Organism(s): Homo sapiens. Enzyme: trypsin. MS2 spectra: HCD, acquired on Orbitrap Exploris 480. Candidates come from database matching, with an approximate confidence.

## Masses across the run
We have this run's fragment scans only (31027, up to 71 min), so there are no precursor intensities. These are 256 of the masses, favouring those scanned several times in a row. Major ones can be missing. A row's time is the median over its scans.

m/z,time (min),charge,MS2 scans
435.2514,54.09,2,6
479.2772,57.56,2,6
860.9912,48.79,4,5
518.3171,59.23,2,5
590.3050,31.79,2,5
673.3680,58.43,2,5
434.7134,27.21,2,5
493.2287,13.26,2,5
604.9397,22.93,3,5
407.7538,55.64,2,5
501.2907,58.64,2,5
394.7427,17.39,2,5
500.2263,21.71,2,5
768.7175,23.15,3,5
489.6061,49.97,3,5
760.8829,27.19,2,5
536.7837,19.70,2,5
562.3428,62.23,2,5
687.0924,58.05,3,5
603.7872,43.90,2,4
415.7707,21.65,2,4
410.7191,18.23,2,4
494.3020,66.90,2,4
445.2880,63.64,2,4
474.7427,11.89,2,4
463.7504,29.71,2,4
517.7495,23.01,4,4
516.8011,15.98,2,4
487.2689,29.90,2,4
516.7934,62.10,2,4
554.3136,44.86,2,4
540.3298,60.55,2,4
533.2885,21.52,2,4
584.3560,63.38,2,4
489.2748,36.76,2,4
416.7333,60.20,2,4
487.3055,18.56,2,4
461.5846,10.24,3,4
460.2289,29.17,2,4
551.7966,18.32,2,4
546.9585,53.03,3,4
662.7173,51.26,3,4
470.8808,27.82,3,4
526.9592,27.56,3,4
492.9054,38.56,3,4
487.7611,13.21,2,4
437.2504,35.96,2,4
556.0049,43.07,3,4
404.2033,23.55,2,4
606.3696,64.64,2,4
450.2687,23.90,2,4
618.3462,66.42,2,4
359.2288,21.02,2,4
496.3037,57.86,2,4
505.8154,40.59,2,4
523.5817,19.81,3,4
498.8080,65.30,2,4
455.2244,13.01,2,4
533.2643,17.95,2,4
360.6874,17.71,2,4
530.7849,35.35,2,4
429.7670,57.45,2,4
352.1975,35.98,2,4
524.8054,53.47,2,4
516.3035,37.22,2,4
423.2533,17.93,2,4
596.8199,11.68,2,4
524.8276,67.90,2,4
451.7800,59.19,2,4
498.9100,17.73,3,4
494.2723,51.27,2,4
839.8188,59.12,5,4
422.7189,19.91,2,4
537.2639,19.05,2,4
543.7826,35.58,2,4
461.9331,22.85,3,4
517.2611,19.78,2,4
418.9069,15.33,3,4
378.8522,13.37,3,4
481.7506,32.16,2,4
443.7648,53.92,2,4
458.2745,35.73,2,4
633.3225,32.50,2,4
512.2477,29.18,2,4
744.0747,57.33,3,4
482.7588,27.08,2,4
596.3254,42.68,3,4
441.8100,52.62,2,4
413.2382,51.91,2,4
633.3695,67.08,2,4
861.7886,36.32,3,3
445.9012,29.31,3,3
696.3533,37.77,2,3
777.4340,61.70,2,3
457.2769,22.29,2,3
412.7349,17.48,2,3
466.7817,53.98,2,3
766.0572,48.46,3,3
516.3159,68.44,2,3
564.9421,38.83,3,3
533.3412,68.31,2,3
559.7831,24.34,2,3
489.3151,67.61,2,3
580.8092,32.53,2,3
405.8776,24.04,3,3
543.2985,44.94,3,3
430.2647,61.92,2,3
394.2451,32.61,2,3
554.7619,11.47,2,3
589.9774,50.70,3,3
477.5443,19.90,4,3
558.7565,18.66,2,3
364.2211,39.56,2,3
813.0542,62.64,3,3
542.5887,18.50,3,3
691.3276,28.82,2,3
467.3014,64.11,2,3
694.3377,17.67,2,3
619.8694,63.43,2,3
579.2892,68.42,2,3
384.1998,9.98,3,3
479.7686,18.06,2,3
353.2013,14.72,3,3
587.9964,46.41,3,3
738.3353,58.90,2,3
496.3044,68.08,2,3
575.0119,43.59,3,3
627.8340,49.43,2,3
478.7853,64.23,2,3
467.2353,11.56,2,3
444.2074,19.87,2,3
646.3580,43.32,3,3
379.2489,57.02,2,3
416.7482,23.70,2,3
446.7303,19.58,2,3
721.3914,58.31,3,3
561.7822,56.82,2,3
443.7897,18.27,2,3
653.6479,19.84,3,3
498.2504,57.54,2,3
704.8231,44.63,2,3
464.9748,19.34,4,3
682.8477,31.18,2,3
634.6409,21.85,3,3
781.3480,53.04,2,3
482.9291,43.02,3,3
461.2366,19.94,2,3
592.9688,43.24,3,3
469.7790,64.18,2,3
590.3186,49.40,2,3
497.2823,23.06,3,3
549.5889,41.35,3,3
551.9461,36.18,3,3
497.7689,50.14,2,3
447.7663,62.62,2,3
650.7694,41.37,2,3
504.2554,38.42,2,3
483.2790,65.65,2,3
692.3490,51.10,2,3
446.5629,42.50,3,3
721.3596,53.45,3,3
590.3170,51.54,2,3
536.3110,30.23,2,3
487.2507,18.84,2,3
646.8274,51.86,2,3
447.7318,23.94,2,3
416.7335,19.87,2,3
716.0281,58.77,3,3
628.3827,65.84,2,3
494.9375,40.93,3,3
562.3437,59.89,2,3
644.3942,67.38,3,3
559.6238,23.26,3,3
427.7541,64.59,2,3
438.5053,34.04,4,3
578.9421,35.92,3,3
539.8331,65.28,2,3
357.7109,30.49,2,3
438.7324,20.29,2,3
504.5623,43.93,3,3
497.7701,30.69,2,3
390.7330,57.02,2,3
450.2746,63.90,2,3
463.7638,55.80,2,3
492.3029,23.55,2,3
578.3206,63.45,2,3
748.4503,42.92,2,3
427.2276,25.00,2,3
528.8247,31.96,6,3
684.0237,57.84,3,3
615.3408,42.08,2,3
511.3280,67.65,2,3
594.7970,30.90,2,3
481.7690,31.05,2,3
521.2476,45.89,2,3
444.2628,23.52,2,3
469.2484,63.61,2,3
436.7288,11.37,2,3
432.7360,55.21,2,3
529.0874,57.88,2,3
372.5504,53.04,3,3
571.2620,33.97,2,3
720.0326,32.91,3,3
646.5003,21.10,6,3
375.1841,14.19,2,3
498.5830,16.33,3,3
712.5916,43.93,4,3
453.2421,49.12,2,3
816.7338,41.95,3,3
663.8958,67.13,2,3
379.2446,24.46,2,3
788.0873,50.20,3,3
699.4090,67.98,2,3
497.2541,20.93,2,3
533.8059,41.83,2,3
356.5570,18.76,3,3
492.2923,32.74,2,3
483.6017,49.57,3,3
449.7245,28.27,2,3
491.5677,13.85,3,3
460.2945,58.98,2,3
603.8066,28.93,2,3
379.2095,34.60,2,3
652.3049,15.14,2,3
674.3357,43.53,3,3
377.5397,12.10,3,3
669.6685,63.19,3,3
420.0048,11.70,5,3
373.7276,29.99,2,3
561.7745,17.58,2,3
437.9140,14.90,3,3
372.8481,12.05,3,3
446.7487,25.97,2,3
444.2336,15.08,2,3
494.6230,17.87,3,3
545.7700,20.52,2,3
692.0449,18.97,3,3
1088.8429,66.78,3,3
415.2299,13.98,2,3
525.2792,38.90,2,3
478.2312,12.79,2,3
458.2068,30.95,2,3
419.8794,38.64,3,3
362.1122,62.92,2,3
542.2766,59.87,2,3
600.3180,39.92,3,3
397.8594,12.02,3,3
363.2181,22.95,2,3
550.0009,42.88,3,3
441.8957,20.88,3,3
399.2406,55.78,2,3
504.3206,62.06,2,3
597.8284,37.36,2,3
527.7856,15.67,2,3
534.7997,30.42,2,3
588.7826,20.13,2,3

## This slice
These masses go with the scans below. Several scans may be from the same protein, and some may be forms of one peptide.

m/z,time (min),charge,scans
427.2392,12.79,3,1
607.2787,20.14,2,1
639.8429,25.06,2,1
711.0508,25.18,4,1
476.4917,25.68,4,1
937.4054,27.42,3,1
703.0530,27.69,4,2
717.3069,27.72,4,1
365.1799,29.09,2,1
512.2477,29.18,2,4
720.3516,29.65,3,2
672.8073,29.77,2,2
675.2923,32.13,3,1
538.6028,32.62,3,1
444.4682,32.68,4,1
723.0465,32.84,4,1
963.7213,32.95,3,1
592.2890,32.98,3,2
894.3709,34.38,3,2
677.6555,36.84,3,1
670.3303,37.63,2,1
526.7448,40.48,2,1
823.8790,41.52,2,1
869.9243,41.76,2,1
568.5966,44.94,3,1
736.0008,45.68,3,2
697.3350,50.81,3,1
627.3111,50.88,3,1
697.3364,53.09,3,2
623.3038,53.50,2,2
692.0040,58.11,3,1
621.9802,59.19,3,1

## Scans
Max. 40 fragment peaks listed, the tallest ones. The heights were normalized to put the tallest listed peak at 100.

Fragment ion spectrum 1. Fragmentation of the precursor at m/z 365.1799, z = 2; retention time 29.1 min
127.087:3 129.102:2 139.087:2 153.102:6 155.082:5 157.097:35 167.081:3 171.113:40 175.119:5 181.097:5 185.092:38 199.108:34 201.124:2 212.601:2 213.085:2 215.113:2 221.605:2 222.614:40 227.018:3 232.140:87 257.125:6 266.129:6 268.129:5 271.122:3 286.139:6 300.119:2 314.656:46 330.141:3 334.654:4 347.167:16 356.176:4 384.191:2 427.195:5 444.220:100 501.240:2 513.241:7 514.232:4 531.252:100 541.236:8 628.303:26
Peak annotations: {"y1": 175.119, "y2": 232.140, "y3": 347.167, "y4": 444.220, "y4^2": 222.614, "y5": 531.252, "y5^2": 266.129, "y6": 628.303, "y6^2": 314.656, "b2": 199.108, "b3": 286.139, "y2-NH3": 215.113, "y3-NH3": 330.141, "y4-NH3": 427.195, "y5-H2O": 513.241, "y5-H2O^2": 257.125, "b2-H2O": 181.097, "b3-H2O": 268.129, "a2": 171.113, "parent-H2O^2": 356.176, "int(PS-CO)": 157.097, "int(PS-H2O)": 167.081, "int(PS)": 185.092, "int(PD)": 213.085, "int(SPD)": 300.119}
Match: TPSPDGR (99%)
Protein: Histone acetyltransferase KAT6A (KAT6A, Q92794) (or a close relative)

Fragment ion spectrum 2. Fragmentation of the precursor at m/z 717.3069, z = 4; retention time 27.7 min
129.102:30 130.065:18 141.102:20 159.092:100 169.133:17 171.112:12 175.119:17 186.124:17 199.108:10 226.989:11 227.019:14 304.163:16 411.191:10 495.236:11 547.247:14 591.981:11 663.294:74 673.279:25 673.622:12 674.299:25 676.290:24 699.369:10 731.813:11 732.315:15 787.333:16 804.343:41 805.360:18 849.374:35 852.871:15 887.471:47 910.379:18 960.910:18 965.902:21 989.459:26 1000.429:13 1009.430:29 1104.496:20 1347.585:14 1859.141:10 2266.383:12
Peak annotations: {"y1": 175.119, "y2": 304.163, "y4": 547.247, "y5": 676.290, "y6": 804.343, "y8": 989.459, "y8^2": 495.236, "y9": 1104.496, "y11": 1347.585, "y11^2": 674.299, "y12^2": 731.813, "y14^2": 852.871, "y15^2": 910.379, "y16^2": 960.910, "y17^2": 1009.430, "b6": 663.294, "b7": 849.374, "y17-H2O^2": 1000.429, "int(PT-CO)": 171.112, "int(GK)": 186.124, "int(PT)": 199.108, "imm. W": 159.092, "y12^2+i": 732.315}
Match: K[Carbamidomethyl]SSTSDWPTDNQDGWDGKQENEER (35%); [Carbamidomethyl]-KSSTSDWPTDNQDGWDGKQENEER (30%); KSSTSD[Carbamidomethyl]WPTDNQDGWDGKQENEER (10%); other (25%)
The doubt is over which residue is modified.
Protein: Histone acetyltransferase KAT6A (KAT6A, Q92794), if the peptide is right

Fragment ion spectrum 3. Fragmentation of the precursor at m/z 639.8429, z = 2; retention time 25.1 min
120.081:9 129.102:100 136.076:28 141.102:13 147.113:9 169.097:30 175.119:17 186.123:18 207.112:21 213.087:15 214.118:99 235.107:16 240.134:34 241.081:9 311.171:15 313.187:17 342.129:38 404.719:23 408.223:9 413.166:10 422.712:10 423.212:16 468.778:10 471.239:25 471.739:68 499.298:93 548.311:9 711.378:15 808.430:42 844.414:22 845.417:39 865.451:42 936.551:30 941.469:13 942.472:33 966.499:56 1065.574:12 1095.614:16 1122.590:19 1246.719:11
Peak annotations: {"y1": 175.119, "y4": 499.298, "y6": 711.378, "y7": 808.430, "y7^2": 404.719, "y8": 865.451, "y9": 966.499, "y10": 1065.574, "y11": 1122.590, "b2": 214.118, "b3": 313.187, "a1": 129.102, "a2": 186.123, "int(PD)": 213.087}
Match: [Carbamidomethyl]-VGVTGPPDPQVR (85%); other (15%)
Protein: Histone acetyltransferase KAT6A (KAT6A, Q92794)

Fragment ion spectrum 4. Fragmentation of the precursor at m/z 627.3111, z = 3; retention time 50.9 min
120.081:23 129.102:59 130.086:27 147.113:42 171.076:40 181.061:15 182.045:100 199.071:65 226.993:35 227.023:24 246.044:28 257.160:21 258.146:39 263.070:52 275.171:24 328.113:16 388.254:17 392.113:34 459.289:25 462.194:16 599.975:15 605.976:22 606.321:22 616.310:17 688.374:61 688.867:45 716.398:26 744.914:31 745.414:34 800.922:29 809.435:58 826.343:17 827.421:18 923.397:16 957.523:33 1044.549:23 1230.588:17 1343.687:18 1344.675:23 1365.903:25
Peak annotations: {"y1": 147.113, "y2": 275.171, "y3": 388.254, "y4": 459.289, "y6": 716.398, "y8": 957.523, "y11^2": 688.374, "y12^2": 744.914, "y13^2": 809.435, "b2": 263.070, "b3": 392.113, "b7": 923.397, "b7^2": 462.194, "y1-H2O": 129.102, "y1-NH3": 130.086, "y2-H2O": 257.160, "y2-NH3": 258.146, "y7-NH3": 827.421, "y10-NH3^2": 606.321, "y13-NH3^2": 800.922, "b2-CH4SO": 199.071, "b3-CH4SO": 328.113, "imm. F": 120.081, "y12^2+i": 745.414}
Match: DM[Oxidation]ELFRDIQEQALQK (99%)
Protein: Histone acetyltransferase KAT6A (KAT6A, Q92794)

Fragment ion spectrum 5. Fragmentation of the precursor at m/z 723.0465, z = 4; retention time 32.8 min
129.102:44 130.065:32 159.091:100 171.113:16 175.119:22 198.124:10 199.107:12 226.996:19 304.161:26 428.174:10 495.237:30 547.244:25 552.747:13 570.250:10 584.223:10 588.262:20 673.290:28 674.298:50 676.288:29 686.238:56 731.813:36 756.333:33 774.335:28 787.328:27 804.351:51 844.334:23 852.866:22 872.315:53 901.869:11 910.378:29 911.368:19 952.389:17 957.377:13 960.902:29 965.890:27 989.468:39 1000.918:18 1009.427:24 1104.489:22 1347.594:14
Peak annotations: {"y1": 175.119, "y2": 304.161, "y4": 547.244, "y5": 676.288, "y6": 804.351, "y8": 989.468, "y8^2": 495.237, "y9": 1104.489, "y9^2": 552.747, "y11": 1347.594, "y11^2": 674.298, "y12^2": 731.813, "y14^2": 852.866, "y15^2": 910.378, "y16^2": 960.902, "y17^2": 1009.427, "y17^3": 673.290, "b6": 686.238, "b7": 872.315, "y6-NH3": 787.328, "y16-NH3^2": 952.389, "y17-NH3^2": 1000.918, "b2-H2O": 198.124, "b2-NH3": 199.107, "b6-H3PO4": 588.262, "b7-H3PO4": 774.335, "b10-H2O^2": 584.223, "b16-H3PO4^2": 901.869, "int(PTDN)": 428.174, "imm. W": 159.091}
Match: KSS[Phospho]TSDWPTDNQDGWDGKQENEER (40%); KS[Phospho]STSDWPTDNQDGWDGKQENEER (35%); KSSTS[Phospho]DWPTDNQDGWDGKQENEER (20%)
The doubt is over which residue is modified.
Protein: Histone acetyltransferase KAT6A (KAT6A, Q92794)

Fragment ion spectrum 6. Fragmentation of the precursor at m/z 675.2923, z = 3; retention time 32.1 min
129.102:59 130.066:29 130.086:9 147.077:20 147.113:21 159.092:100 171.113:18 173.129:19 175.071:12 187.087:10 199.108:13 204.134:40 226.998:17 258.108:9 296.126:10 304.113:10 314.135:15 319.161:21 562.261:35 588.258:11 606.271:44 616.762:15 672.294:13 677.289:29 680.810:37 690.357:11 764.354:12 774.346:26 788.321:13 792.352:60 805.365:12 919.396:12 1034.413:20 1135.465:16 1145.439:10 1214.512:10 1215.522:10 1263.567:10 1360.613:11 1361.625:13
Peak annotations: {"y1": 147.113, "y2": 204.134, "y3": 319.161, "y5": 562.261, "y6": 677.289, "y8": 919.396, "y9": 1034.413, "y10": 1135.465, "y11^2": 616.762, "b6": 606.271, "b7": 792.352, "y1-H2O": 129.102, "y1-NH3": 130.086, "y7-NH3": 788.321, "y11-H2O": 1214.512, "b2-NH3": 199.108, "b6-H2O": 588.258, "b7-H2O": 774.346, "a7": 764.354, "int(SS-CO)": 147.077, "int(SS)": 175.071, "int(PTD-H2O)": 296.126, "int(TSD)": 304.113, "int(PTD)": 314.135, "imm. W": 159.092, "y11-H2O+i": 1215.522}
Match: KSSTSDWPTDNQDGWDGK (99%)
Protein: Histone acetyltransferase KAT6A (KAT6A, Q92794)

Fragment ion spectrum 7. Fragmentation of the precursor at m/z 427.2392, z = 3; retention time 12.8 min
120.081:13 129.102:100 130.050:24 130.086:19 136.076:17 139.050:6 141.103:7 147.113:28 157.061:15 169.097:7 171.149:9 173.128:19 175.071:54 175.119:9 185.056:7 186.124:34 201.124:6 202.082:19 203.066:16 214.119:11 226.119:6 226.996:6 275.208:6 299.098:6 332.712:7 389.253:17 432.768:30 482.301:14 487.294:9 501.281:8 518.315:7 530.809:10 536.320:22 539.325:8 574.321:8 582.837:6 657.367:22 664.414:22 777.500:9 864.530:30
Peak annotations: {"y1": 147.113, "y2": 275.208, "y3": 389.253, "y4": 536.320, "y5": 664.414, "y5^2": 332.712, "y6": 777.500, "y7": 864.530, "y7^2": 432.768, "y8^2": 482.301, "y9^2": 539.325, "y10^2": 582.837, "b2": 203.066, "y1-H2O": 129.102, "y1-NH3": 130.086, "y9-NH3^2": 530.809, "y10-NH3^2": 574.321, "b2-H2O": 185.056, "b3-H2O": 299.098, "a2": 175.071, "int(SL-CO)": 173.128, "int(NV-CO)": 186.124, "int(SL)": 201.124, "int(SN)": 202.082, "int(NV)": 214.119, "imm. F": 120.081}
Match: DSNVSLKFNKK (99%)
Protein: Histone acetyltransferase KAT6A (KAT6A, Q92794)

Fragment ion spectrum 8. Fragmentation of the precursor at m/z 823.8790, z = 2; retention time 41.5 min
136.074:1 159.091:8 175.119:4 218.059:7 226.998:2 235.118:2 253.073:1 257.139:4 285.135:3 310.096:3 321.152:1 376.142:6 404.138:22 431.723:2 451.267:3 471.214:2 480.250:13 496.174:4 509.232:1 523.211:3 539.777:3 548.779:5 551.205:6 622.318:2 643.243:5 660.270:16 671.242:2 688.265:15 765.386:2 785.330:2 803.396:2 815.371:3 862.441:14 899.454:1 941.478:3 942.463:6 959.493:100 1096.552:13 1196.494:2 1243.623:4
Peak annotations: {"y1": 175.119, "y3": 451.267, "y6": 765.386, "y7": 862.441, "y7^2": 431.723, "y8": 959.493, "y8^2": 480.250, "y9": 1096.552, "y9^2": 548.779, "y10": 1243.623, "y10^2": 622.318, "b2": 218.059, "b3": 404.138, "b4": 551.205, "b5": 688.265, "b10": 1196.494, "y2-NH3": 321.152, "y8-H2O": 941.478, "y8-NH3": 942.463, "y9-H2O^2": 539.777, "a3": 376.142, "a4": 523.211, "a5": 660.270, "parent-NH3^2": 815.371, "int(HP)": 235.118, "int(FH-CO)": 257.139, "int(FH)": 285.135, "int(WFH)": 471.214, "int(PPANE)": 509.232, "imm. Y": 136.074, "imm. W": 159.091}
Match: C[Carbamidomethyl]GWFHPPANEIYR (99%)
Protein: Histone acetyltransferase KAT6A (KAT6A, Q92794) (or a close relative)

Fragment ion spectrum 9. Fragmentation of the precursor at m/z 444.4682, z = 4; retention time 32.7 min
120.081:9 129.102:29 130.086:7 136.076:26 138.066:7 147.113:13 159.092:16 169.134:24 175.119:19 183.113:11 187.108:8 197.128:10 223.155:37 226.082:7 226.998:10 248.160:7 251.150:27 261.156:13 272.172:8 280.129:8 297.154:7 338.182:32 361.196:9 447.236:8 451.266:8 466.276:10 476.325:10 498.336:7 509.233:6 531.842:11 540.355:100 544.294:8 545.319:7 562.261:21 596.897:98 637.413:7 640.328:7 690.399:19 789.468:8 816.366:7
Compared with scan 8, this peptide measures about 128.10 Da heavier. Shared peaks include scan 8's y1 and y3. Moved by the same mass: that scan's b5 to 816.366 (b6 here).
Peak annotations: {"y1": 175.119, "y2": 338.182, "y3": 451.266, "b6": 816.366, "imm. F": 120.081, "imm. Y": 136.076, "imm. W": 159.092}
Match: KC[Carbamidomethyl]GWFHPPANEIYR (70%); C[Carbamidomethyl]GWFHPPANEIYRK (20%)
More than one peptide fits the precursor and some of the fragments.
Protein: Histone acetyltransferase KAT6A (KAT6A, Q92794) (or a close relative), if the peptide is right

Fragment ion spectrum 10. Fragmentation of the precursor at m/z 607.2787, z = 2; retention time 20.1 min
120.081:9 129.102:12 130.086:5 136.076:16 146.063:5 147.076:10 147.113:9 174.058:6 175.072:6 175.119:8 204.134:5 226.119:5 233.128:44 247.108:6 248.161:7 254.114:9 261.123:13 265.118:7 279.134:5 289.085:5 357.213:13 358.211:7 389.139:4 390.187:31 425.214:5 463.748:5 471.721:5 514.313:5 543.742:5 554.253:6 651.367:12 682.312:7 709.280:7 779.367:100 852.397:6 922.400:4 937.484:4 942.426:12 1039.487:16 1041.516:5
Peak annotations: {"y1": 175.119, "y3": 425.214, "y4": 554.253, "y5": 682.312, "y6": 779.367, "y6^2": 390.187, "y7": 942.426, "y7^2": 471.721, "y8": 1039.487, "b2": 175.072, "b3-H2O": 254.114, "a2": 147.076, "int(PQ)": 226.119, "int(PY-CO)": 233.128, "int(PY)": 261.123, "imm. Y": 136.076}
Match: SSPYPQEYSR (99%)
Protein: Histone acetyltransferase KAT6A (KAT6A, Q92794)

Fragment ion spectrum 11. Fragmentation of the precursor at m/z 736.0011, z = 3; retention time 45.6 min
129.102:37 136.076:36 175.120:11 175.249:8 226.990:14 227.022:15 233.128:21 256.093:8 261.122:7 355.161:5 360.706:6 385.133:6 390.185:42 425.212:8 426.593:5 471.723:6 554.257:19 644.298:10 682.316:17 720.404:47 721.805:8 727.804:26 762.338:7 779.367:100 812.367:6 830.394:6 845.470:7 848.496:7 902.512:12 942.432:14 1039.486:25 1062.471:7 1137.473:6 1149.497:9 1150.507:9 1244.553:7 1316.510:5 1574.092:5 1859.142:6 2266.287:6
Against scan 10, the neutral mass is about 992.44 Da heavier. The peaks in common include that scan's y3, y4, y5, y6, y6^2, y7, y7^2 and y8.
Peak annotations: {"y1": 175.120, "y3": 425.212, "y4": 554.257, "y5": 682.316, "y6": 779.367, "y6^2": 390.185, "y7": 942.432, "y7^2": 471.723, "y8": 1039.486, "b5": 644.298, "b6": 830.394, "y6-NH3": 762.338, "b6-H2O": 812.367, "b8-H2O": 1062.471, "b9-H2O": 1149.497, "int(PY-CO)": 233.128, "int(PY)": 261.122, "int(PQE)": 355.161, "imm. Y": 136.076, "b9-H2O+i": 1150.507}
Match: YEIHTWYSSPYPQEYSR (99%)
Protein: Histone acetyltransferase KAT6A (KAT6A, Q92794)

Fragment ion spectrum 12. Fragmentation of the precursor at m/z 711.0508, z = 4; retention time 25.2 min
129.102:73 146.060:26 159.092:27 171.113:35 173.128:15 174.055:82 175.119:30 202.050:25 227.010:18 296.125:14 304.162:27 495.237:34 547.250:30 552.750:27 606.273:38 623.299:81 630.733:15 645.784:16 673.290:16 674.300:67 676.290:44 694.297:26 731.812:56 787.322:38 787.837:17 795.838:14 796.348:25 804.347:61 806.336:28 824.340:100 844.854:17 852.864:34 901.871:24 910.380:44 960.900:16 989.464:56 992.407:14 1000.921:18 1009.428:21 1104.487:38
Peak annotations: {"y1": 175.119, "y2": 304.162, "y4": 547.250, "y5": 676.290, "y6": 804.347, "y8": 989.464, "y8^2": 495.237, "y9": 1104.487, "y9^2": 552.750, "y10^2": 645.784, "y11^2": 674.300, "y12^2": 731.812, "y13^2": 795.838, "y14^2": 852.864, "y15^2": 910.380, "y16^2": 960.900, "y17^2": 1009.428, "y17^3": 673.290, "b6": 606.273, "b7": 824.340, "y6-NH3": 787.322, "y15-NH3^2": 901.871, "y17-NH3^2": 1000.921, "b7-H2O": 806.336, "a7": 796.348, "imm. W": 159.092}
Match: KSSTSDW[Dioxidation]PTDNQDGWDGKQENEER (90%)
Protein: Histone acetyltransferase KAT6A (KAT6A, Q92794)

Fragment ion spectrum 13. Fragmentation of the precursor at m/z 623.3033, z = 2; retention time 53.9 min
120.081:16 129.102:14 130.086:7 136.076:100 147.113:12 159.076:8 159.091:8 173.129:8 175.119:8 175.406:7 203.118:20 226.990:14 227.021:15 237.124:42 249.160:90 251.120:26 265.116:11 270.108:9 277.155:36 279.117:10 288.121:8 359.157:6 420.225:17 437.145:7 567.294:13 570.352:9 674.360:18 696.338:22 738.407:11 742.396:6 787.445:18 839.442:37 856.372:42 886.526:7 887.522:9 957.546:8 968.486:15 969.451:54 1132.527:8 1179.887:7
Peak annotations: {"y1": 147.113, "y3": 420.225, "y4": 567.294, "y5": 696.338, "y6": 856.372, "y7": 969.451, "y8": 1132.527, "b2": 277.155, "y1-H2O": 129.102, "y1-NH3": 130.086, "a2": 249.160, "imm. F": 120.081, "imm. Y": 136.076}
Match: LYLC[Carbamidomethyl]EFC[Carbamidomethyl]LK (99%)
Protein: Histone acetyltransferase KAT6A (KAT6A, Q92794) (or a close relative)

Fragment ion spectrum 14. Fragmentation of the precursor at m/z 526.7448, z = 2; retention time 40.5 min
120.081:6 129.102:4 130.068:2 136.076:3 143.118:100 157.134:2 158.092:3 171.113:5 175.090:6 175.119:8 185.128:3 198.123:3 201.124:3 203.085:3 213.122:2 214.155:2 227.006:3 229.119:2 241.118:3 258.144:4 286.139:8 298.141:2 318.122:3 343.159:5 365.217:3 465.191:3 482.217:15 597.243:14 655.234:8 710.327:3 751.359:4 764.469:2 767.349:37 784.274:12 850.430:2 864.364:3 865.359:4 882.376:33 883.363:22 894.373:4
Peak annotations: {"y1": 175.119, "y3": 482.217, "y4": 597.243, "y5": 710.327, "y6": 767.349, "y7": 882.376, "b1": 171.113, "b2": 286.139, "b3": 343.159, "y1-NH3": 158.092, "y2-NH3": 318.122, "y3-NH3": 465.191, "y7-H2O": 864.364, "a1": 143.118, "a2": 258.144, "int(LD-CO)": 201.124, "int(LD)": 229.119, "imm. F": 120.081}
Match: [Carbamidomethyl]-IDGLDFC[Carbamidomethyl]R (85%); other (15%)
Protein: Histone acetyltransferase KAT6A (KAT6A, Q92794)

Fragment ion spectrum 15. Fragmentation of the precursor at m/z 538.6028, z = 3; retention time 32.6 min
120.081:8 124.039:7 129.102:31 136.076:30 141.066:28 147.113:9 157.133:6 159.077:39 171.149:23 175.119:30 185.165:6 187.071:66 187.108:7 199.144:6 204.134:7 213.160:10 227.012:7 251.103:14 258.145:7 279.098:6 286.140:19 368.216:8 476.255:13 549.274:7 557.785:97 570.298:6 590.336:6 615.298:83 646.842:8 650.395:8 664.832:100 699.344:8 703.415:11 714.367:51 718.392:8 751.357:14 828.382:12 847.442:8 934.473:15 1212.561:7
Peak annotations: {"y1": 175.119, "y5^2": 368.216, "y7^2": 476.255, "y8^2": 557.785, "y9^2": 615.298, "y10^2": 664.832, "y11^2": 714.367, "b2": 187.071, "b3": 286.140, "y4-NH3": 590.336, "y5-NH3": 718.392, "y6-NH3": 847.442, "y7-NH3": 934.473, "y8-NH3^2": 549.274, "y9-NH3": 1212.561, "a2": 159.077, "a3": 258.145, "int(VV-CO)": 171.149, "int(VV)": 199.144, "int(YS)": 251.103, "int(DY)": 279.098, "imm. Y": 136.076}
Match: GEVVDYSEQYRIR (99%)
Protein: Histone acetyltransferase KAT6A (KAT6A, Q92794)

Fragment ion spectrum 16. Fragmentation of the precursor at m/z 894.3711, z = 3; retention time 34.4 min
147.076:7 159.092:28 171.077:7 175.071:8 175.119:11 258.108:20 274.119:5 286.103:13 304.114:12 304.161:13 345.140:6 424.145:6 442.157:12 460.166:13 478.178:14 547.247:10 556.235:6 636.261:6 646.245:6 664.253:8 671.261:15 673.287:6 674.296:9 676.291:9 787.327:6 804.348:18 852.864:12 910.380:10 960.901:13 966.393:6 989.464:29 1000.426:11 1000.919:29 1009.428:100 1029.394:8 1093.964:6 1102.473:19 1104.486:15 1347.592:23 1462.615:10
Against scan 12, this peptide measures about 160.08 Da lighter. Recurring here: scan 12's y6, y8, y9, y11^2, y14^2, y15^2, y16^2 and y17^2. Moved by the same mass: that scan's b7 to 664.253 (b6 here).
Peak annotations: {"y1": 175.119, "y2": 304.161, "y4": 547.247, "y5": 676.291, "y6": 804.348, "y8": 989.464, "y9": 1104.486, "y11": 1347.592, "y11^2": 674.296, "y12": 1462.615, "y14^2": 852.864, "y15^2": 910.380, "y16^2": 960.901, "y17^2": 1009.428, "y18^2": 1102.473, "b2": 175.071, "b5": 478.178, "b6": 664.253, "y6-NH3": 787.327, "y17-H2O^2": 1000.426, "y17-NH3^2": 1000.919, "b3-H2O": 258.108, "b4-H2O": 345.140, "b5-H2O": 460.166, "b6-H2O": 646.245, "a2": 147.076, "a6": 636.261, "int(TSD-H2O)": 286.103, "int(TSD)": 304.114, "int(PTDNQ)": 556.235, "int(PTDNQD)": 671.261, "imm. W": 159.092}
Match: SSTSDWPTDNQDGWDGKQENEER (99%)
Protein: Histone acetyltransferase KAT6A (KAT6A, Q92794)

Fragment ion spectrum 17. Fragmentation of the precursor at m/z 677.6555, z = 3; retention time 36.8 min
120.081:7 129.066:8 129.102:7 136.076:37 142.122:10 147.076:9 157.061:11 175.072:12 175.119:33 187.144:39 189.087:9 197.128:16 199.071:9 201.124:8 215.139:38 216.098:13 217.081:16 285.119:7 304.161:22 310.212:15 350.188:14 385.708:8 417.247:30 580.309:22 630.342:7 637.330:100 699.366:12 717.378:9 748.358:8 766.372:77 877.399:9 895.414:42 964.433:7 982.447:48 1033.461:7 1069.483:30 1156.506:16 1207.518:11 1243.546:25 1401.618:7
Peak annotations: {"y1": 175.119, "y2": 304.161, "y3": 417.247, "y4": 580.309, "y5": 637.330, "y6": 766.372, "y7": 895.414, "y8": 982.447, "y9": 1069.483, "y10": 1156.506, "y11": 1243.546, "y13": 1401.618, "b2": 215.139, "b6": 630.342, "b7": 717.378, "y6-H2O": 748.358, "y7-H2O": 877.399, "y8-H2O": 964.433, "b2-H2O": 197.128, "b3-H2O": 310.212, "b7-H2O": 699.366, "a2": 187.144, "int(SS-CO)": 147.076, "int(SS-H2O)": 157.061, "int(SS)": 175.072, "int(SE-CO)": 189.087, "int(SE-H2O)": 199.071, "int(LS)": 201.124, "int(SQ)": 216.098, "int(SE)": 217.081, "imm. Y": 136.076}
Match: ITLSSQSASSSSEEGYLER (99%)
Protein: Histone acetyltransferase KAT6A (KAT6A, Q92794)

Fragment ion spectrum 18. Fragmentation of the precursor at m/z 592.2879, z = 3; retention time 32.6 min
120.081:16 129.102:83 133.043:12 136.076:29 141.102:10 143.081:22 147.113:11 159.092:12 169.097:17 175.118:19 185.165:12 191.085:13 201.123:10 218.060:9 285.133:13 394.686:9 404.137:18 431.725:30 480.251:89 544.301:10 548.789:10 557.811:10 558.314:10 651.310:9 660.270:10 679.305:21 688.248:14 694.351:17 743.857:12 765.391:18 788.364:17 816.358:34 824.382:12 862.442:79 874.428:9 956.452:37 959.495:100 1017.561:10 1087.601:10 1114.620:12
Relative to scan 8, this peptide measures about 128.10 Da heavier. Recurring here: that scan's y1, y6, y7, y7^2, y8, y8^2 and y9^2. Moved by the same mass: that scan's b4 to 679.305 (b5 here), b5 to 816.358 (b6 here).
Peak annotations: {"y1": 175.118, "y5": 694.351, "y6": 765.391, "y7": 862.442, "y7^2": 431.725, "y8": 959.495, "y8^2": 480.251, "y9^2": 548.789, "y12^2": 743.857, "b5": 679.305, "b6": 816.358, "a5": 651.310, "a6": 788.364, "int(PA-CO)": 141.102, "int(PA)": 169.097, "int(C[Carbamidomethyl]G)": 218.060, "int(FH)": 285.133, "int(C[Carbamidomethyl]GW)": 404.137, "imm. F": 120.081, "imm. C(cam)": 133.043, "imm. Y": 136.076, "imm. W": 159.092}
Match: KC[Carbamidomethyl]GWFHPPANEIYR (99%)
Protein: Histone acetyltransferase KAT6A (KAT6A, Q92794) (or a close relative)

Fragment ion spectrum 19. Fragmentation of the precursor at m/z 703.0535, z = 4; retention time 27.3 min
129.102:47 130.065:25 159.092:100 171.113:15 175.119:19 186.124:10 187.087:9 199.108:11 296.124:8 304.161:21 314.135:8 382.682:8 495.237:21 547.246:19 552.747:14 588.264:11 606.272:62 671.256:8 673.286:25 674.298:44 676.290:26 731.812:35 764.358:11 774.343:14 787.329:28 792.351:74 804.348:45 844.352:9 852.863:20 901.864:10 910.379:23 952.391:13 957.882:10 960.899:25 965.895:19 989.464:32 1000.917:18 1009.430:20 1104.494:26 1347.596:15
Against scan 12, the neutral mass is about 31.99 Da lighter. The peaks in common include that scan's y8^2, y9, y9^2, y14^2, y15^2, y16^2, y17^2 and y17^3. Shifted by that mass: scan 12's b7 to 792.351.
Peak annotations: {"y1": 175.119, "y2": 304.161, "y4": 547.246, "y5": 676.290, "y6": 804.348, "y8": 989.464, "y8^2": 495.237, "y9": 1104.494, "y9^2": 552.747, "y14^2": 852.863, "y15^2": 910.379, "y16^2": 960.899, "y17^2": 1009.430, "y17^3": 673.286, "b6": 606.272, "b7": 792.351, "b12^2": 674.298, "b13^2": 731.812, "y6-NH3": 787.329, "y16-NH3^2": 952.391, "y17-NH3^2": 1000.917, "b2-NH3": 199.108, "b6-H2O": 588.264, "b7-H2O": 774.343, "b15-H2O^2": 844.352, "b16-H2O^2": 901.864, "a7": 764.358, "int(GK)": 186.124, "int(PTD-H2O)": 296.124, "int(PTD)": 314.135, "imm. W": 159.092}
Match: KSSTSDWPTDNQDGWDGKQENEER (99%)
Protein: Histone acetyltransferase KAT6A (KAT6A, Q92794)

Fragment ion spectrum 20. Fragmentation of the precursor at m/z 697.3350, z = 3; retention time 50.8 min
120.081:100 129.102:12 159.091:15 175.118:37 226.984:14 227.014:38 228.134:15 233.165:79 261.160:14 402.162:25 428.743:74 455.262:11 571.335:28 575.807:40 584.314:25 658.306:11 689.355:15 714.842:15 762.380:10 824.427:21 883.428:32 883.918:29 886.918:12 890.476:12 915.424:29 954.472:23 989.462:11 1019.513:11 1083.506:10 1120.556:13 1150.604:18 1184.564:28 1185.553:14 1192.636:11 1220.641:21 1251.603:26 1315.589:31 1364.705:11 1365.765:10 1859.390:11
Peak annotations: {"y1": 175.118, "y7": 954.472, "y8": 1083.506, "y9": 1184.564, "y10": 1315.589, "y10^2": 658.306, "y11^2": 714.842, "y14^2": 886.918, "y15^2": 915.424, "b2": 261.160, "y6-CH4SO": 762.380, "y7-CH4SO": 890.476, "y8-CH4SO": 1019.513, "y9-CH4SO": 1120.556, "y10-CH4SO": 1251.603, "y15-CH4SO^2": 883.428, "b9-H2O": 989.462, "a2": 233.165, "int(GSQE)": 402.162, "imm. F": 120.081}
Match: LFGSQEIMTEKDM[Oxidation]ELFR (99%)
Protein: Histone acetyltransferase KAT6A (KAT6A, Q92794)

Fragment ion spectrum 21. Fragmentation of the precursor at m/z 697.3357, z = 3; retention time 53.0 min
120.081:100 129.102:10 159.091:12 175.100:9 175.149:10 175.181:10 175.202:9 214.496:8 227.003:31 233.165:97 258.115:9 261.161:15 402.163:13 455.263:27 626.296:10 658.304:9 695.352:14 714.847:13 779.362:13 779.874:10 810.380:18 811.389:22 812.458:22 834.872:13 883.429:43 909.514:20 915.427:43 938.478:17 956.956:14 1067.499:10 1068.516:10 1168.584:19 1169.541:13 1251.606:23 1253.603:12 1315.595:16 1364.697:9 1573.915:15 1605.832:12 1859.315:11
The same precursor as scan 20, but 2 min later. A modification may sit on another residue here, which would move the fragments between the two sites. Recurring here: scan 20's b2, y10, y10^2, y11^2 and y15^2.
Peak annotations: {"y5": 695.352, "y6": 810.380, "y7": 938.478, "y8": 1067.499, "y9": 1168.584, "y10": 1315.595, "y10^2": 658.304, "y11^2": 714.847, "y12^2": 779.362, "y15^2": 915.427, "b2": 261.161, "y10-CH4SO": 1251.606, "y13-NH3^2": 834.872, "y15-CH4SO^2": 883.429, "a2": 233.165, "int(GSQE)": 402.163, "imm. F": 120.081}
Match: LFGSQEIM[Oxidation]TEKDMELFR (99%)
Protein: Histone acetyltransferase KAT6A (KAT6A, Q92794)

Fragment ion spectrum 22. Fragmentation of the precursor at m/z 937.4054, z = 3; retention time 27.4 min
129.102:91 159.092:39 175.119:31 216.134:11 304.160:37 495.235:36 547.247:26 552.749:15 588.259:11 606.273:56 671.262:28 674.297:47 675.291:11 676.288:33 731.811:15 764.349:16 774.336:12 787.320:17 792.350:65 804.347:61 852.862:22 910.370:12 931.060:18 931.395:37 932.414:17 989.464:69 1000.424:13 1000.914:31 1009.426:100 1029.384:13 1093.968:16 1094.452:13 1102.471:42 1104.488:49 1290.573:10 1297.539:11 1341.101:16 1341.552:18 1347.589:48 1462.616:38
Peak annotations: {"y1": 175.119, "y2": 304.160, "y4": 547.247, "y5": 676.288, "y6": 804.347, "y8": 989.464, "y8^2": 495.235, "y9": 1104.488, "y9^2": 552.749, "y10": 1290.573, "y14^2": 852.862, "y15^2": 910.370, "y17^2": 1009.426, "y18^2": 1102.471, "y22^2": 1297.539, "b2": 216.134, "b6": 606.273, "b7": 792.350, "b12": 1347.589, "b12^2": 674.297, "b13": 1462.616, "b13^2": 731.811, "y6-NH3": 787.320, "y17-H2O^2": 1000.424, "y17-NH3^2": 1000.914, "y18-NH3^2": 1093.968, "b6-H2O": 588.259, "b7-H2O": 774.336, "parent-H2O^3": 931.060, "parent-NH3^3": 931.395, "int(PTDNQD)": 671.262, "imm. W": 159.092}
Match: KSSTSDWPTDNQDGWDGKQENEER selected as M+1 (99%)
Protein: Histone acetyltransferase KAT6A (KAT6A, Q92794)

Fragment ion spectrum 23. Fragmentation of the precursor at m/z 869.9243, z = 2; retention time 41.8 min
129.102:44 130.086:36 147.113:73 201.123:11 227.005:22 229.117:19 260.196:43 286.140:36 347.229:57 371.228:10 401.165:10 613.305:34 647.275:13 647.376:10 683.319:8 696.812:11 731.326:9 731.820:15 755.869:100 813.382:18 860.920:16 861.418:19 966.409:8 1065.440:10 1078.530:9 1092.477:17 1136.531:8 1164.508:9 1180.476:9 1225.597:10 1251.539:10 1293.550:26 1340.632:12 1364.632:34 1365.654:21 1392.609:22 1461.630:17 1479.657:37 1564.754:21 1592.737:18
Peak annotations: {"y1": 147.113, "y2": 260.196, "y3": 347.229, "y6": 647.376, "y9": 1078.530, "y10": 1225.597, "y10^2": 613.305, "y11": 1340.632, "y13^2": 755.869, "y14^2": 813.382, "b2": 229.117, "b3": 286.140, "b9": 1092.477, "b11": 1293.550, "b11^2": 647.275, "b12": 1392.609, "b12^2": 696.812, "b13": 1479.657, "b14": 1592.737, "y1-H2O": 129.102, "y1-NH3": 130.086, "b13-H2O": 1461.630, "b13-H2O^2": 731.326, "b13-NH3^2": 731.820, "a2": 201.123, "a12": 1364.632, "parent-H2O^2": 860.920, "parent-NH3^2": 861.418, "int(DGLD)": 401.165}
Match: IDGLDFC[Carbamidomethyl]RDSNVSLK (99%)
Protein: Histone acetyltransferase KAT6A (KAT6A, Q92794)

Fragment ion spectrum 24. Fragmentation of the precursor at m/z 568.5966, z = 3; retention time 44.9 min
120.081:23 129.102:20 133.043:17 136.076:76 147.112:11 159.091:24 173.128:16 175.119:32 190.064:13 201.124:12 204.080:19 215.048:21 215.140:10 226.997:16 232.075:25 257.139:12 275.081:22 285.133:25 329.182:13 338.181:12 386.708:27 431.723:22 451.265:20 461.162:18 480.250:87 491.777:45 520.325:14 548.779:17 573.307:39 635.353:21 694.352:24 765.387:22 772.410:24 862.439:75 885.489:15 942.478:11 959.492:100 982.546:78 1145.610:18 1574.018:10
Compared with scan 8, the neutral mass is about 57.02 Da heavier. Recurring here: scan 8's y1, y3, y6, y7, y7^2, y8, y8^2 and y9^2. Shifted by that mass: scan 8's b2 to 275.081, b3 to 461.162.
Peak annotations: {"y1": 175.119, "y2": 338.181, "y3": 451.265, "y5": 694.352, "y6": 765.387, "y7": 862.439, "y7^2": 431.723, "y8": 959.492, "y8^2": 480.250, "y9^2": 548.779, "b2": 275.081, "b3": 461.162, "a1": 190.064, "int(FH-CO)": 257.139, "int(FH)": 285.133, "imm. F": 120.081, "imm. C(cam)": 133.043, "imm. Y": 136.076, "imm. W": 159.091}
Match: [Carbamidomethyl]-C[Carbamidomethyl]GWFHPPANEIYR (75%); other (25%)
Protein: Histone acetyltransferase KAT6A (KAT6A, Q92794) (or a close relative), if the peptide is right

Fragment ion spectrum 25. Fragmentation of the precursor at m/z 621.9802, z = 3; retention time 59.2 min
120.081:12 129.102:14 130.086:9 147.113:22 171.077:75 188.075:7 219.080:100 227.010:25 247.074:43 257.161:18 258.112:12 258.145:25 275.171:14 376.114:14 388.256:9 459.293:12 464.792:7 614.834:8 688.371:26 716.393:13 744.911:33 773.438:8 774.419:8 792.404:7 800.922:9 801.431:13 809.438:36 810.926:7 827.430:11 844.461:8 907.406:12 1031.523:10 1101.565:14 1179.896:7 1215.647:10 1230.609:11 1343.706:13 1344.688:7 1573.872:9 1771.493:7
Compared with scan 4, this peptide measures about 15.99 Da lighter. Shared peaks include scan 4's y1, y2, y3, y4, y6, y11^2, y12^2 and y13^2. Shifted by that mass: scan 4's b2 to 247.074, b3 to 376.114, b7 to 907.406.
Peak annotations: {"y1": 147.113, "y2": 275.171, "y3": 388.256, "y4": 459.293, "y6": 716.393, "y7": 844.461, "y10^2": 614.834, "y11^2": 688.371, "y12^2": 744.911, "y13^2": 809.438, "b2": 247.074, "b3": 376.114, "b7": 907.406, "y1-H2O": 129.102, "y1-NH3": 130.086, "y2-H2O": 257.161, "y2-NH3": 258.145, "y7-NH3": 827.430, "y13-NH3^2": 800.922, "a2": 219.080, "imm. F": 120.081, "y13-NH3^2+i": 801.431}
Match: DMELFRDIQEQALQK (99%)
Protein: Histone acetyltransferase KAT6A (KAT6A, Q92794)

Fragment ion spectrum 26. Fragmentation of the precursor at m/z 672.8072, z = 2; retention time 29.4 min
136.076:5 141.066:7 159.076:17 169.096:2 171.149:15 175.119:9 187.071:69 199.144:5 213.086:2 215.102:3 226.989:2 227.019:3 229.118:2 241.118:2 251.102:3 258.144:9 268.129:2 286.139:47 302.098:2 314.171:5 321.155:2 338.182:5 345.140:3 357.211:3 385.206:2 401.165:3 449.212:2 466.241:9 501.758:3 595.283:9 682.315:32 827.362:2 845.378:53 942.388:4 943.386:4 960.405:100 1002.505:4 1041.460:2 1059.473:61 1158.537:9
Against scan 15, this peptide measures about 269.19 Da lighter. The peaks in common include that scan's b2, b3 and y1.
Peak annotations: {"y1": 175.119, "y2": 338.182, "y3": 466.241, "y4": 595.283, "y5": 682.315, "y6": 845.378, "y7": 960.405, "y8": 1059.473, "y9": 1158.537, "b2": 187.071, "b3": 286.139, "b4": 385.206, "y2-NH3": 321.155, "y3-NH3": 449.212, "y6-H2O": 827.362, "y7-H2O": 942.388, "y7-NH3": 943.386, "y8-H2O": 1041.460, "b3-H2O": 268.129, "a2": 159.076, "a3": 258.144, "a4": 357.211, "int(VV-CO)": 171.149, "int(VV)": 199.144, "int(VD)": 215.102, "int(EV)": 229.118, "int(YS)": 251.102, "int(VVD)": 314.171, "int(SEQ)": 345.140, "imm. Y": 136.076}
Match: GEVVDYSEQYR (99%)
Protein: Histone acetyltransferase KAT6A (KAT6A, Q92794)

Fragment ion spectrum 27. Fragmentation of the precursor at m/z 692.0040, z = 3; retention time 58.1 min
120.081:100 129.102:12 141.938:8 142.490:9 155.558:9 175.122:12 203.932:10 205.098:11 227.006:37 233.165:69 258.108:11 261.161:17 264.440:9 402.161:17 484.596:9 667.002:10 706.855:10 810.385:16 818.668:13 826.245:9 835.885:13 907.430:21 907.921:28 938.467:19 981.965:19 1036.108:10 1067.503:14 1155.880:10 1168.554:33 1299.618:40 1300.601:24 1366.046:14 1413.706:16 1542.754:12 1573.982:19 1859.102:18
Against scan 20, the neutral mass is about 15.99 Da lighter. The peaks in common include that scan's b2 and y1. Moved by the same mass, divided by the ion's charge: scan 20's y7 to 938.467, y8 to 1067.503, y9 to 1168.554, y10 to 1299.618, y11^2 to 706.855.
Peak annotations: {"y1": 175.122, "y6": 810.385, "y7": 938.467, "y8": 1067.503, "y9": 1168.554, "y10": 1299.618, "y11^2": 706.855, "y15^2": 907.430, "b2": 261.161, "a2": 233.165, "int(FG)": 205.098, "int(QE)": 258.108, "int(GSQE)": 402.161, "imm. F": 120.081}
Match: LFGSQEIMTEKDMELFR (99%)
Protein: Histone acetyltransferase KAT6A (KAT6A, Q92794)

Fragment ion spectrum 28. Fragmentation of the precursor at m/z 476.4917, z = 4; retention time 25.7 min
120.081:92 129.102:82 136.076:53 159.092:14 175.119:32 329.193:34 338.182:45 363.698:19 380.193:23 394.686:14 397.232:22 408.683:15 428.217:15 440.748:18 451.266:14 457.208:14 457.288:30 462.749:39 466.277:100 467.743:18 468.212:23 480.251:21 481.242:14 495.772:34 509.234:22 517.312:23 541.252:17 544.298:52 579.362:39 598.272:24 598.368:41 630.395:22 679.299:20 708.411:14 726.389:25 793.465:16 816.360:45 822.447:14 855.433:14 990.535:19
Compared with scan 18, the neutral mass is about 128.10 Da heavier. The peaks in common include scan 18's b5 and b6. Moved by the same mass, divided by the ion's charge: that scan's y5 to 822.447 (y6 here), y7 to 990.535 (y8 here), y7^2 to 495.772 (y8^2 here), y8^2 to 544.298 (y9^2 here).
Peak annotations: {"y3": 466.277, "y4": 579.362, "y6": 822.447, "y8": 990.535, "y8^2": 495.772, "y9^2": 544.298, "b5": 679.299, "b6": 816.360, "b6^2": 408.683, "b7^2": 457.208, "b9^2": 541.252, "b10^2": 598.272, "y1-H2O": 129.102, "int(PPAN)": 380.193, "int(ANEI)": 428.217, "int(PPANE)": 509.234, "imm. F": 120.081, "imm. Y": 136.076, "imm. W": 159.092}
Match: KC[Carbamidomethyl]GWFHPPANEIYRK (99%)
Protein: Histone acetyltransferase KAT6A (KAT6A, Q92794)

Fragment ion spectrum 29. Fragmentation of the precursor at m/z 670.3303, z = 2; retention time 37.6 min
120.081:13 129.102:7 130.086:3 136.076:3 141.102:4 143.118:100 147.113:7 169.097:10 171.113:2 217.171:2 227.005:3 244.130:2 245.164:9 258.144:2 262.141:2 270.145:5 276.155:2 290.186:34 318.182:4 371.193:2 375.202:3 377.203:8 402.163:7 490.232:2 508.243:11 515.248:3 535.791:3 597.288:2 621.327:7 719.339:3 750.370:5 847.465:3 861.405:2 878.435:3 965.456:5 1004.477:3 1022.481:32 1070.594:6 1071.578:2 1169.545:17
Peak annotations: {"y1": 147.113, "y2": 276.155, "y3": 377.203, "y4": 508.243, "y5": 621.327, "y6": 750.370, "y7": 878.435, "y8": 965.456, "y9": 1022.481, "y10": 1169.545, "b1": 171.113, "b2": 318.182, "b3": 375.202, "b6": 719.339, "y1-H2O": 129.102, "y1-NH3": 130.086, "y2-H2O": 258.144, "y4-H2O": 490.232, "y7-NH3": 861.405, "y9-H2O": 1004.477, "a1": 143.118, "a2": 290.186, "int(QEI)": 371.193, "int(GSQE)": 402.163, "imm. F": 120.081}
Match: [Carbamidomethyl]-LFGSQEIMTEK (85%); other (15%)
Protein: Histone acetyltransferase KAT6A (KAT6A, Q92794)

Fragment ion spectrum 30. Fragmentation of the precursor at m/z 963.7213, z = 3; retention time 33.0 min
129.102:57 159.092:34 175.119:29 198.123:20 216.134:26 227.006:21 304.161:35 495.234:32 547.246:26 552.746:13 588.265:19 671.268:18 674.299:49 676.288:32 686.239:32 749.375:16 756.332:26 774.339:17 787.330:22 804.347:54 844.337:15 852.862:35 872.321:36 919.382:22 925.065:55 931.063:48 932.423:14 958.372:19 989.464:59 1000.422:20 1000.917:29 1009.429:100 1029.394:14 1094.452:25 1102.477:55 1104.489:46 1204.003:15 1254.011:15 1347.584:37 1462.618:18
Against scan 19, this peptide measures about 79.96 Da heavier. Recurring here: scan 19's y5, y6, y8, y8^2, y9, y9^2, y14^2 and y17^2. Shifted by that mass: scan 19's b6 to 686.239, b7 to 872.321.
Peak annotations: {"y1": 175.119, "y2": 304.161, "y4": 547.246, "y5": 676.288, "y6": 804.347, "y8": 989.464, "y8^2": 495.234, "y9": 1104.489, "y9^2": 552.746, "y11": 1347.584, "y11^2": 674.299, "y12": 1462.618, "y14^2": 852.862, "y17^2": 1009.429, "y21^2": 1254.011, "b2": 216.134, "b6": 686.239, "b7": 872.321, "y17-H2O^2": 1000.422, "y17-NH3^2": 1000.917, "b2-H2O": 198.123, "b6-H3PO4": 588.265, "b7-H3PO4": 774.339, "parent-H3PO4^3": 931.063, "imm. W": 159.092}
Match: KSS[Phospho]TSDWPTDNQDGWDGKQENEER (70%); KS[Phospho]STSDWPTDNQDGWDGKQENEER (15%); KSSTS[Phospho]DWPTDNQDGWDGKQENEER (10%)
The doubt is over which residue is modified.
Protein: Histone acetyltransferase KAT6A (KAT6A, Q92794)

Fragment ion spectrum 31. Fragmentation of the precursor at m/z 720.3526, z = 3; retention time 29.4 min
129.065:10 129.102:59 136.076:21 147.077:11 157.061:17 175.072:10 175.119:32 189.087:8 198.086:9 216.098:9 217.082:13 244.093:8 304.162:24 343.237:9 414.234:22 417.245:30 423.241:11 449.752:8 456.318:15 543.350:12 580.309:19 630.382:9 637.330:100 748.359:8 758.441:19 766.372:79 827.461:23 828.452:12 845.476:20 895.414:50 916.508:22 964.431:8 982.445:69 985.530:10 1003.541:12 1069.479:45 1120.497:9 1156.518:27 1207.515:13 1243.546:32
Against scan 17, this peptide measures about 128.09 Da heavier. Shared peaks include scan 17's y4, y5, y6, y7, y8, y9, y10 and y11. Moved by the same mass: scan 17's b2 to 343.237 (b3 here), b6 to 758.441 (b7 here), b7 to 845.476 (b8 here).
Peak annotations: {"y1": 175.119, "y2": 304.162, "y3": 417.245, "y4": 580.309, "y5": 637.330, "y6": 766.372, "y7": 895.414, "y8": 982.445, "y9": 1069.479, "y10": 1156.518, "y11": 1243.546, "b3": 343.237, "b4": 456.318, "b5": 543.350, "b6": 630.382, "b7": 758.441, "b8": 845.476, "b8^2": 423.241, "b9": 916.508, "b10": 1003.541, "y6-H2O": 748.359, "y8-H2O": 964.431, "b8-H2O": 827.461, "b8-NH3": 828.452, "b8-H2O^2": 414.234, "b9-H2O^2": 449.752, "b10-H2O": 985.530, "int(SS-CO)": 147.077, "int(SS-H2O)": 157.061, "int(SS)": 175.072, "int(SE-CO)": 189.087, "int(SQ-H2O)": 198.086, "int(SQ)": 216.098, "int(SE)": 217.082, "imm. Y": 136.076}
Match: KITLSSQSASSSSEEGYLER (99%)
Protein: Histone acetyltransferase KAT6A (KAT6A, Q92794)

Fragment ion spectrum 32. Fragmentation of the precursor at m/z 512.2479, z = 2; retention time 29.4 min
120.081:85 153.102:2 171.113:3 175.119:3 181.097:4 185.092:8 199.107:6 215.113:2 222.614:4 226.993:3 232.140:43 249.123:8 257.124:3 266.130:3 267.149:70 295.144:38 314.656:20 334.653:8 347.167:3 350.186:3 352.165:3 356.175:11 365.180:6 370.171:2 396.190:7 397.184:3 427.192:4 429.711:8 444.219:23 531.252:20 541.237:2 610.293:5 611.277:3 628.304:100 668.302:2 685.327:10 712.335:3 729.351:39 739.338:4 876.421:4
Against scan 1, this peptide measures about 294.14 Da heavier. The peaks in common include scan 1's y2, y3, y4, y4^2, y5, y5^2, y6 and y6^2.
Peak annotations: {"y1": 175.119, "y2": 232.140, "y3": 347.167, "y4": 444.219, "y4^2": 222.614, "y5": 531.252, "y5^2": 266.130, "y6": 628.304, "y6^2": 314.656, "y7": 729.351, "y7^2": 365.180, "y8": 876.421, "b2": 295.144, "b3": 396.190, "y2-NH3": 215.113, "y4-NH3": 427.192, "y5-H2O^2": 257.124, "y6-H2O": 610.293, "y6-NH3": 611.277, "y7-H2O^2": 356.175, "y8-H2O^2": 429.711, "a2": 267.149, "int(TP-CO)": 171.113, "int(TP-H2O)": 181.097, "int(PS)": 185.092, "int(TP)": 199.107, "int(FT)": 249.123, "imm. F": 120.081}
Match: FFTPSPDGR (99%)
Protein: Histone acetyltransferase KAT6A (KAT6A, Q92794) (or a close relative)

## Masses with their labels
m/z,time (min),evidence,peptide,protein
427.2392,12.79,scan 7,DSNVSLKFNKK,KAT6A
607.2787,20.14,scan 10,SSPYPQEYSR,KAT6A
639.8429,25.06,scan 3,[Carbamidomethyl]-VGVTGPPDPQVR,KAT6A
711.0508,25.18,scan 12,KSSTSDW[Dioxidation]PTDNQDGWDGKQENEER,KAT6A
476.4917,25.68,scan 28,KC[Carbamidomethyl]GWFHPPANEIYRK,KAT6A
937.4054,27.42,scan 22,KSSTSDWPTDNQDGWDGKQENEER selected as M+1,KAT6A
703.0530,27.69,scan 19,KSSTSDWPTDNQDGWDGKQENEER,KAT6A
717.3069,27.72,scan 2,K[Carbamidomethyl]SSTSDWPTDNQDGWDGKQENEER (only a guess),"KAT6A, if the peptide is right"
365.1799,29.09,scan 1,TPSPDGR,KAT6A (or a close relative)
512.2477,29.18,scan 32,FFTPSPDGR,KAT6A (or a close relative)
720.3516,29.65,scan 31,KITLSSQSASSSSEEGYLER,KAT6A
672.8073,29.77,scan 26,GEVVDYSEQYR,KAT6A
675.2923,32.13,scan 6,KSSTSDWPTDNQDGWDGK,KAT6A
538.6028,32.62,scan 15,GEVVDYSEQYRIR,KAT6A
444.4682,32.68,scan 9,KC[Carbamidomethyl]GWFHPPANEIYR (uncertain),"KAT6A (or a close relative), if the peptide is right"
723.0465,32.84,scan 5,KSS[Phospho]TSDWPTDNQDGWDGKQENEER (site uncertain),KAT6A
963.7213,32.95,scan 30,KSS[Phospho]TSDWPTDNQDGWDGKQENEER (site uncertain),KAT6A
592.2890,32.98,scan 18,KC[Carbamidomethyl]GWFHPPANEIYR,KAT6A (or a close relative)
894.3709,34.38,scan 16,SSTSDWPTDNQDGWDGKQENEER,KAT6A
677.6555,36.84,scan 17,ITLSSQSASSSSEEGYLER,KAT6A
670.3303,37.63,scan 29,[Carbamidomethyl]-LFGSQEIMTEK,KAT6A
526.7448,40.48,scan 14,[Carbamidomethyl]-IDGLDFC[Carbamidomethyl]R,KAT6A
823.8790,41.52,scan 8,C[Carbamidomethyl]GWFHPPANEIYR,KAT6A (or a close relative)
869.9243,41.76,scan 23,IDGLDFC[Carbamidomethyl]RDSNVSLK,KAT6A
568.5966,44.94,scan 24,[Carbamidomethyl]-C[Carbamidomethyl]GWFHPPANEIYR (uncertain),"KAT6A (or a close relative), if the peptide is right"
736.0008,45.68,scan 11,YEIHTWYSSPYPQEYSR,KAT6A
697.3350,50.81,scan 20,LFGSQEIMTEKDM[Oxidation]ELFR,KAT6A
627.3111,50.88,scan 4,DM[Oxidation]ELFRDIQEQALQK,KAT6A
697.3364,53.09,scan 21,LFGSQEIM[Oxidation]TEKDMELFR,KAT6A
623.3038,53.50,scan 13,LYLC[Carbamidomethyl]EFC[Carbamidomethyl]LK,KAT6A (or a close relative)
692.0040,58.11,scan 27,LFGSQEIMTEKDMELFR,KAT6A
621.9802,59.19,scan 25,DMELFRDIQEQALQK,KAT6A

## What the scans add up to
- Scans 1, 3, 4, 5, 6, 7, 8, 10, 11, 12, 13, 14, 15, 16, 17, 18, 19, 20, 21, 22, 23, 25, 26, 27, 28, 29, 30, 31 and 32: 22 peptides of Histone acetyltransferase KAT6A (KAT6A, Q92794). These scans cover residues 367-405, 416-424, 428-440, 446-507, 517-533, 537-545 and 559-573 of its 2004 residues. 5 of the peptides could also come from a close relative. Scans 2, 9 and 24 may belong here too.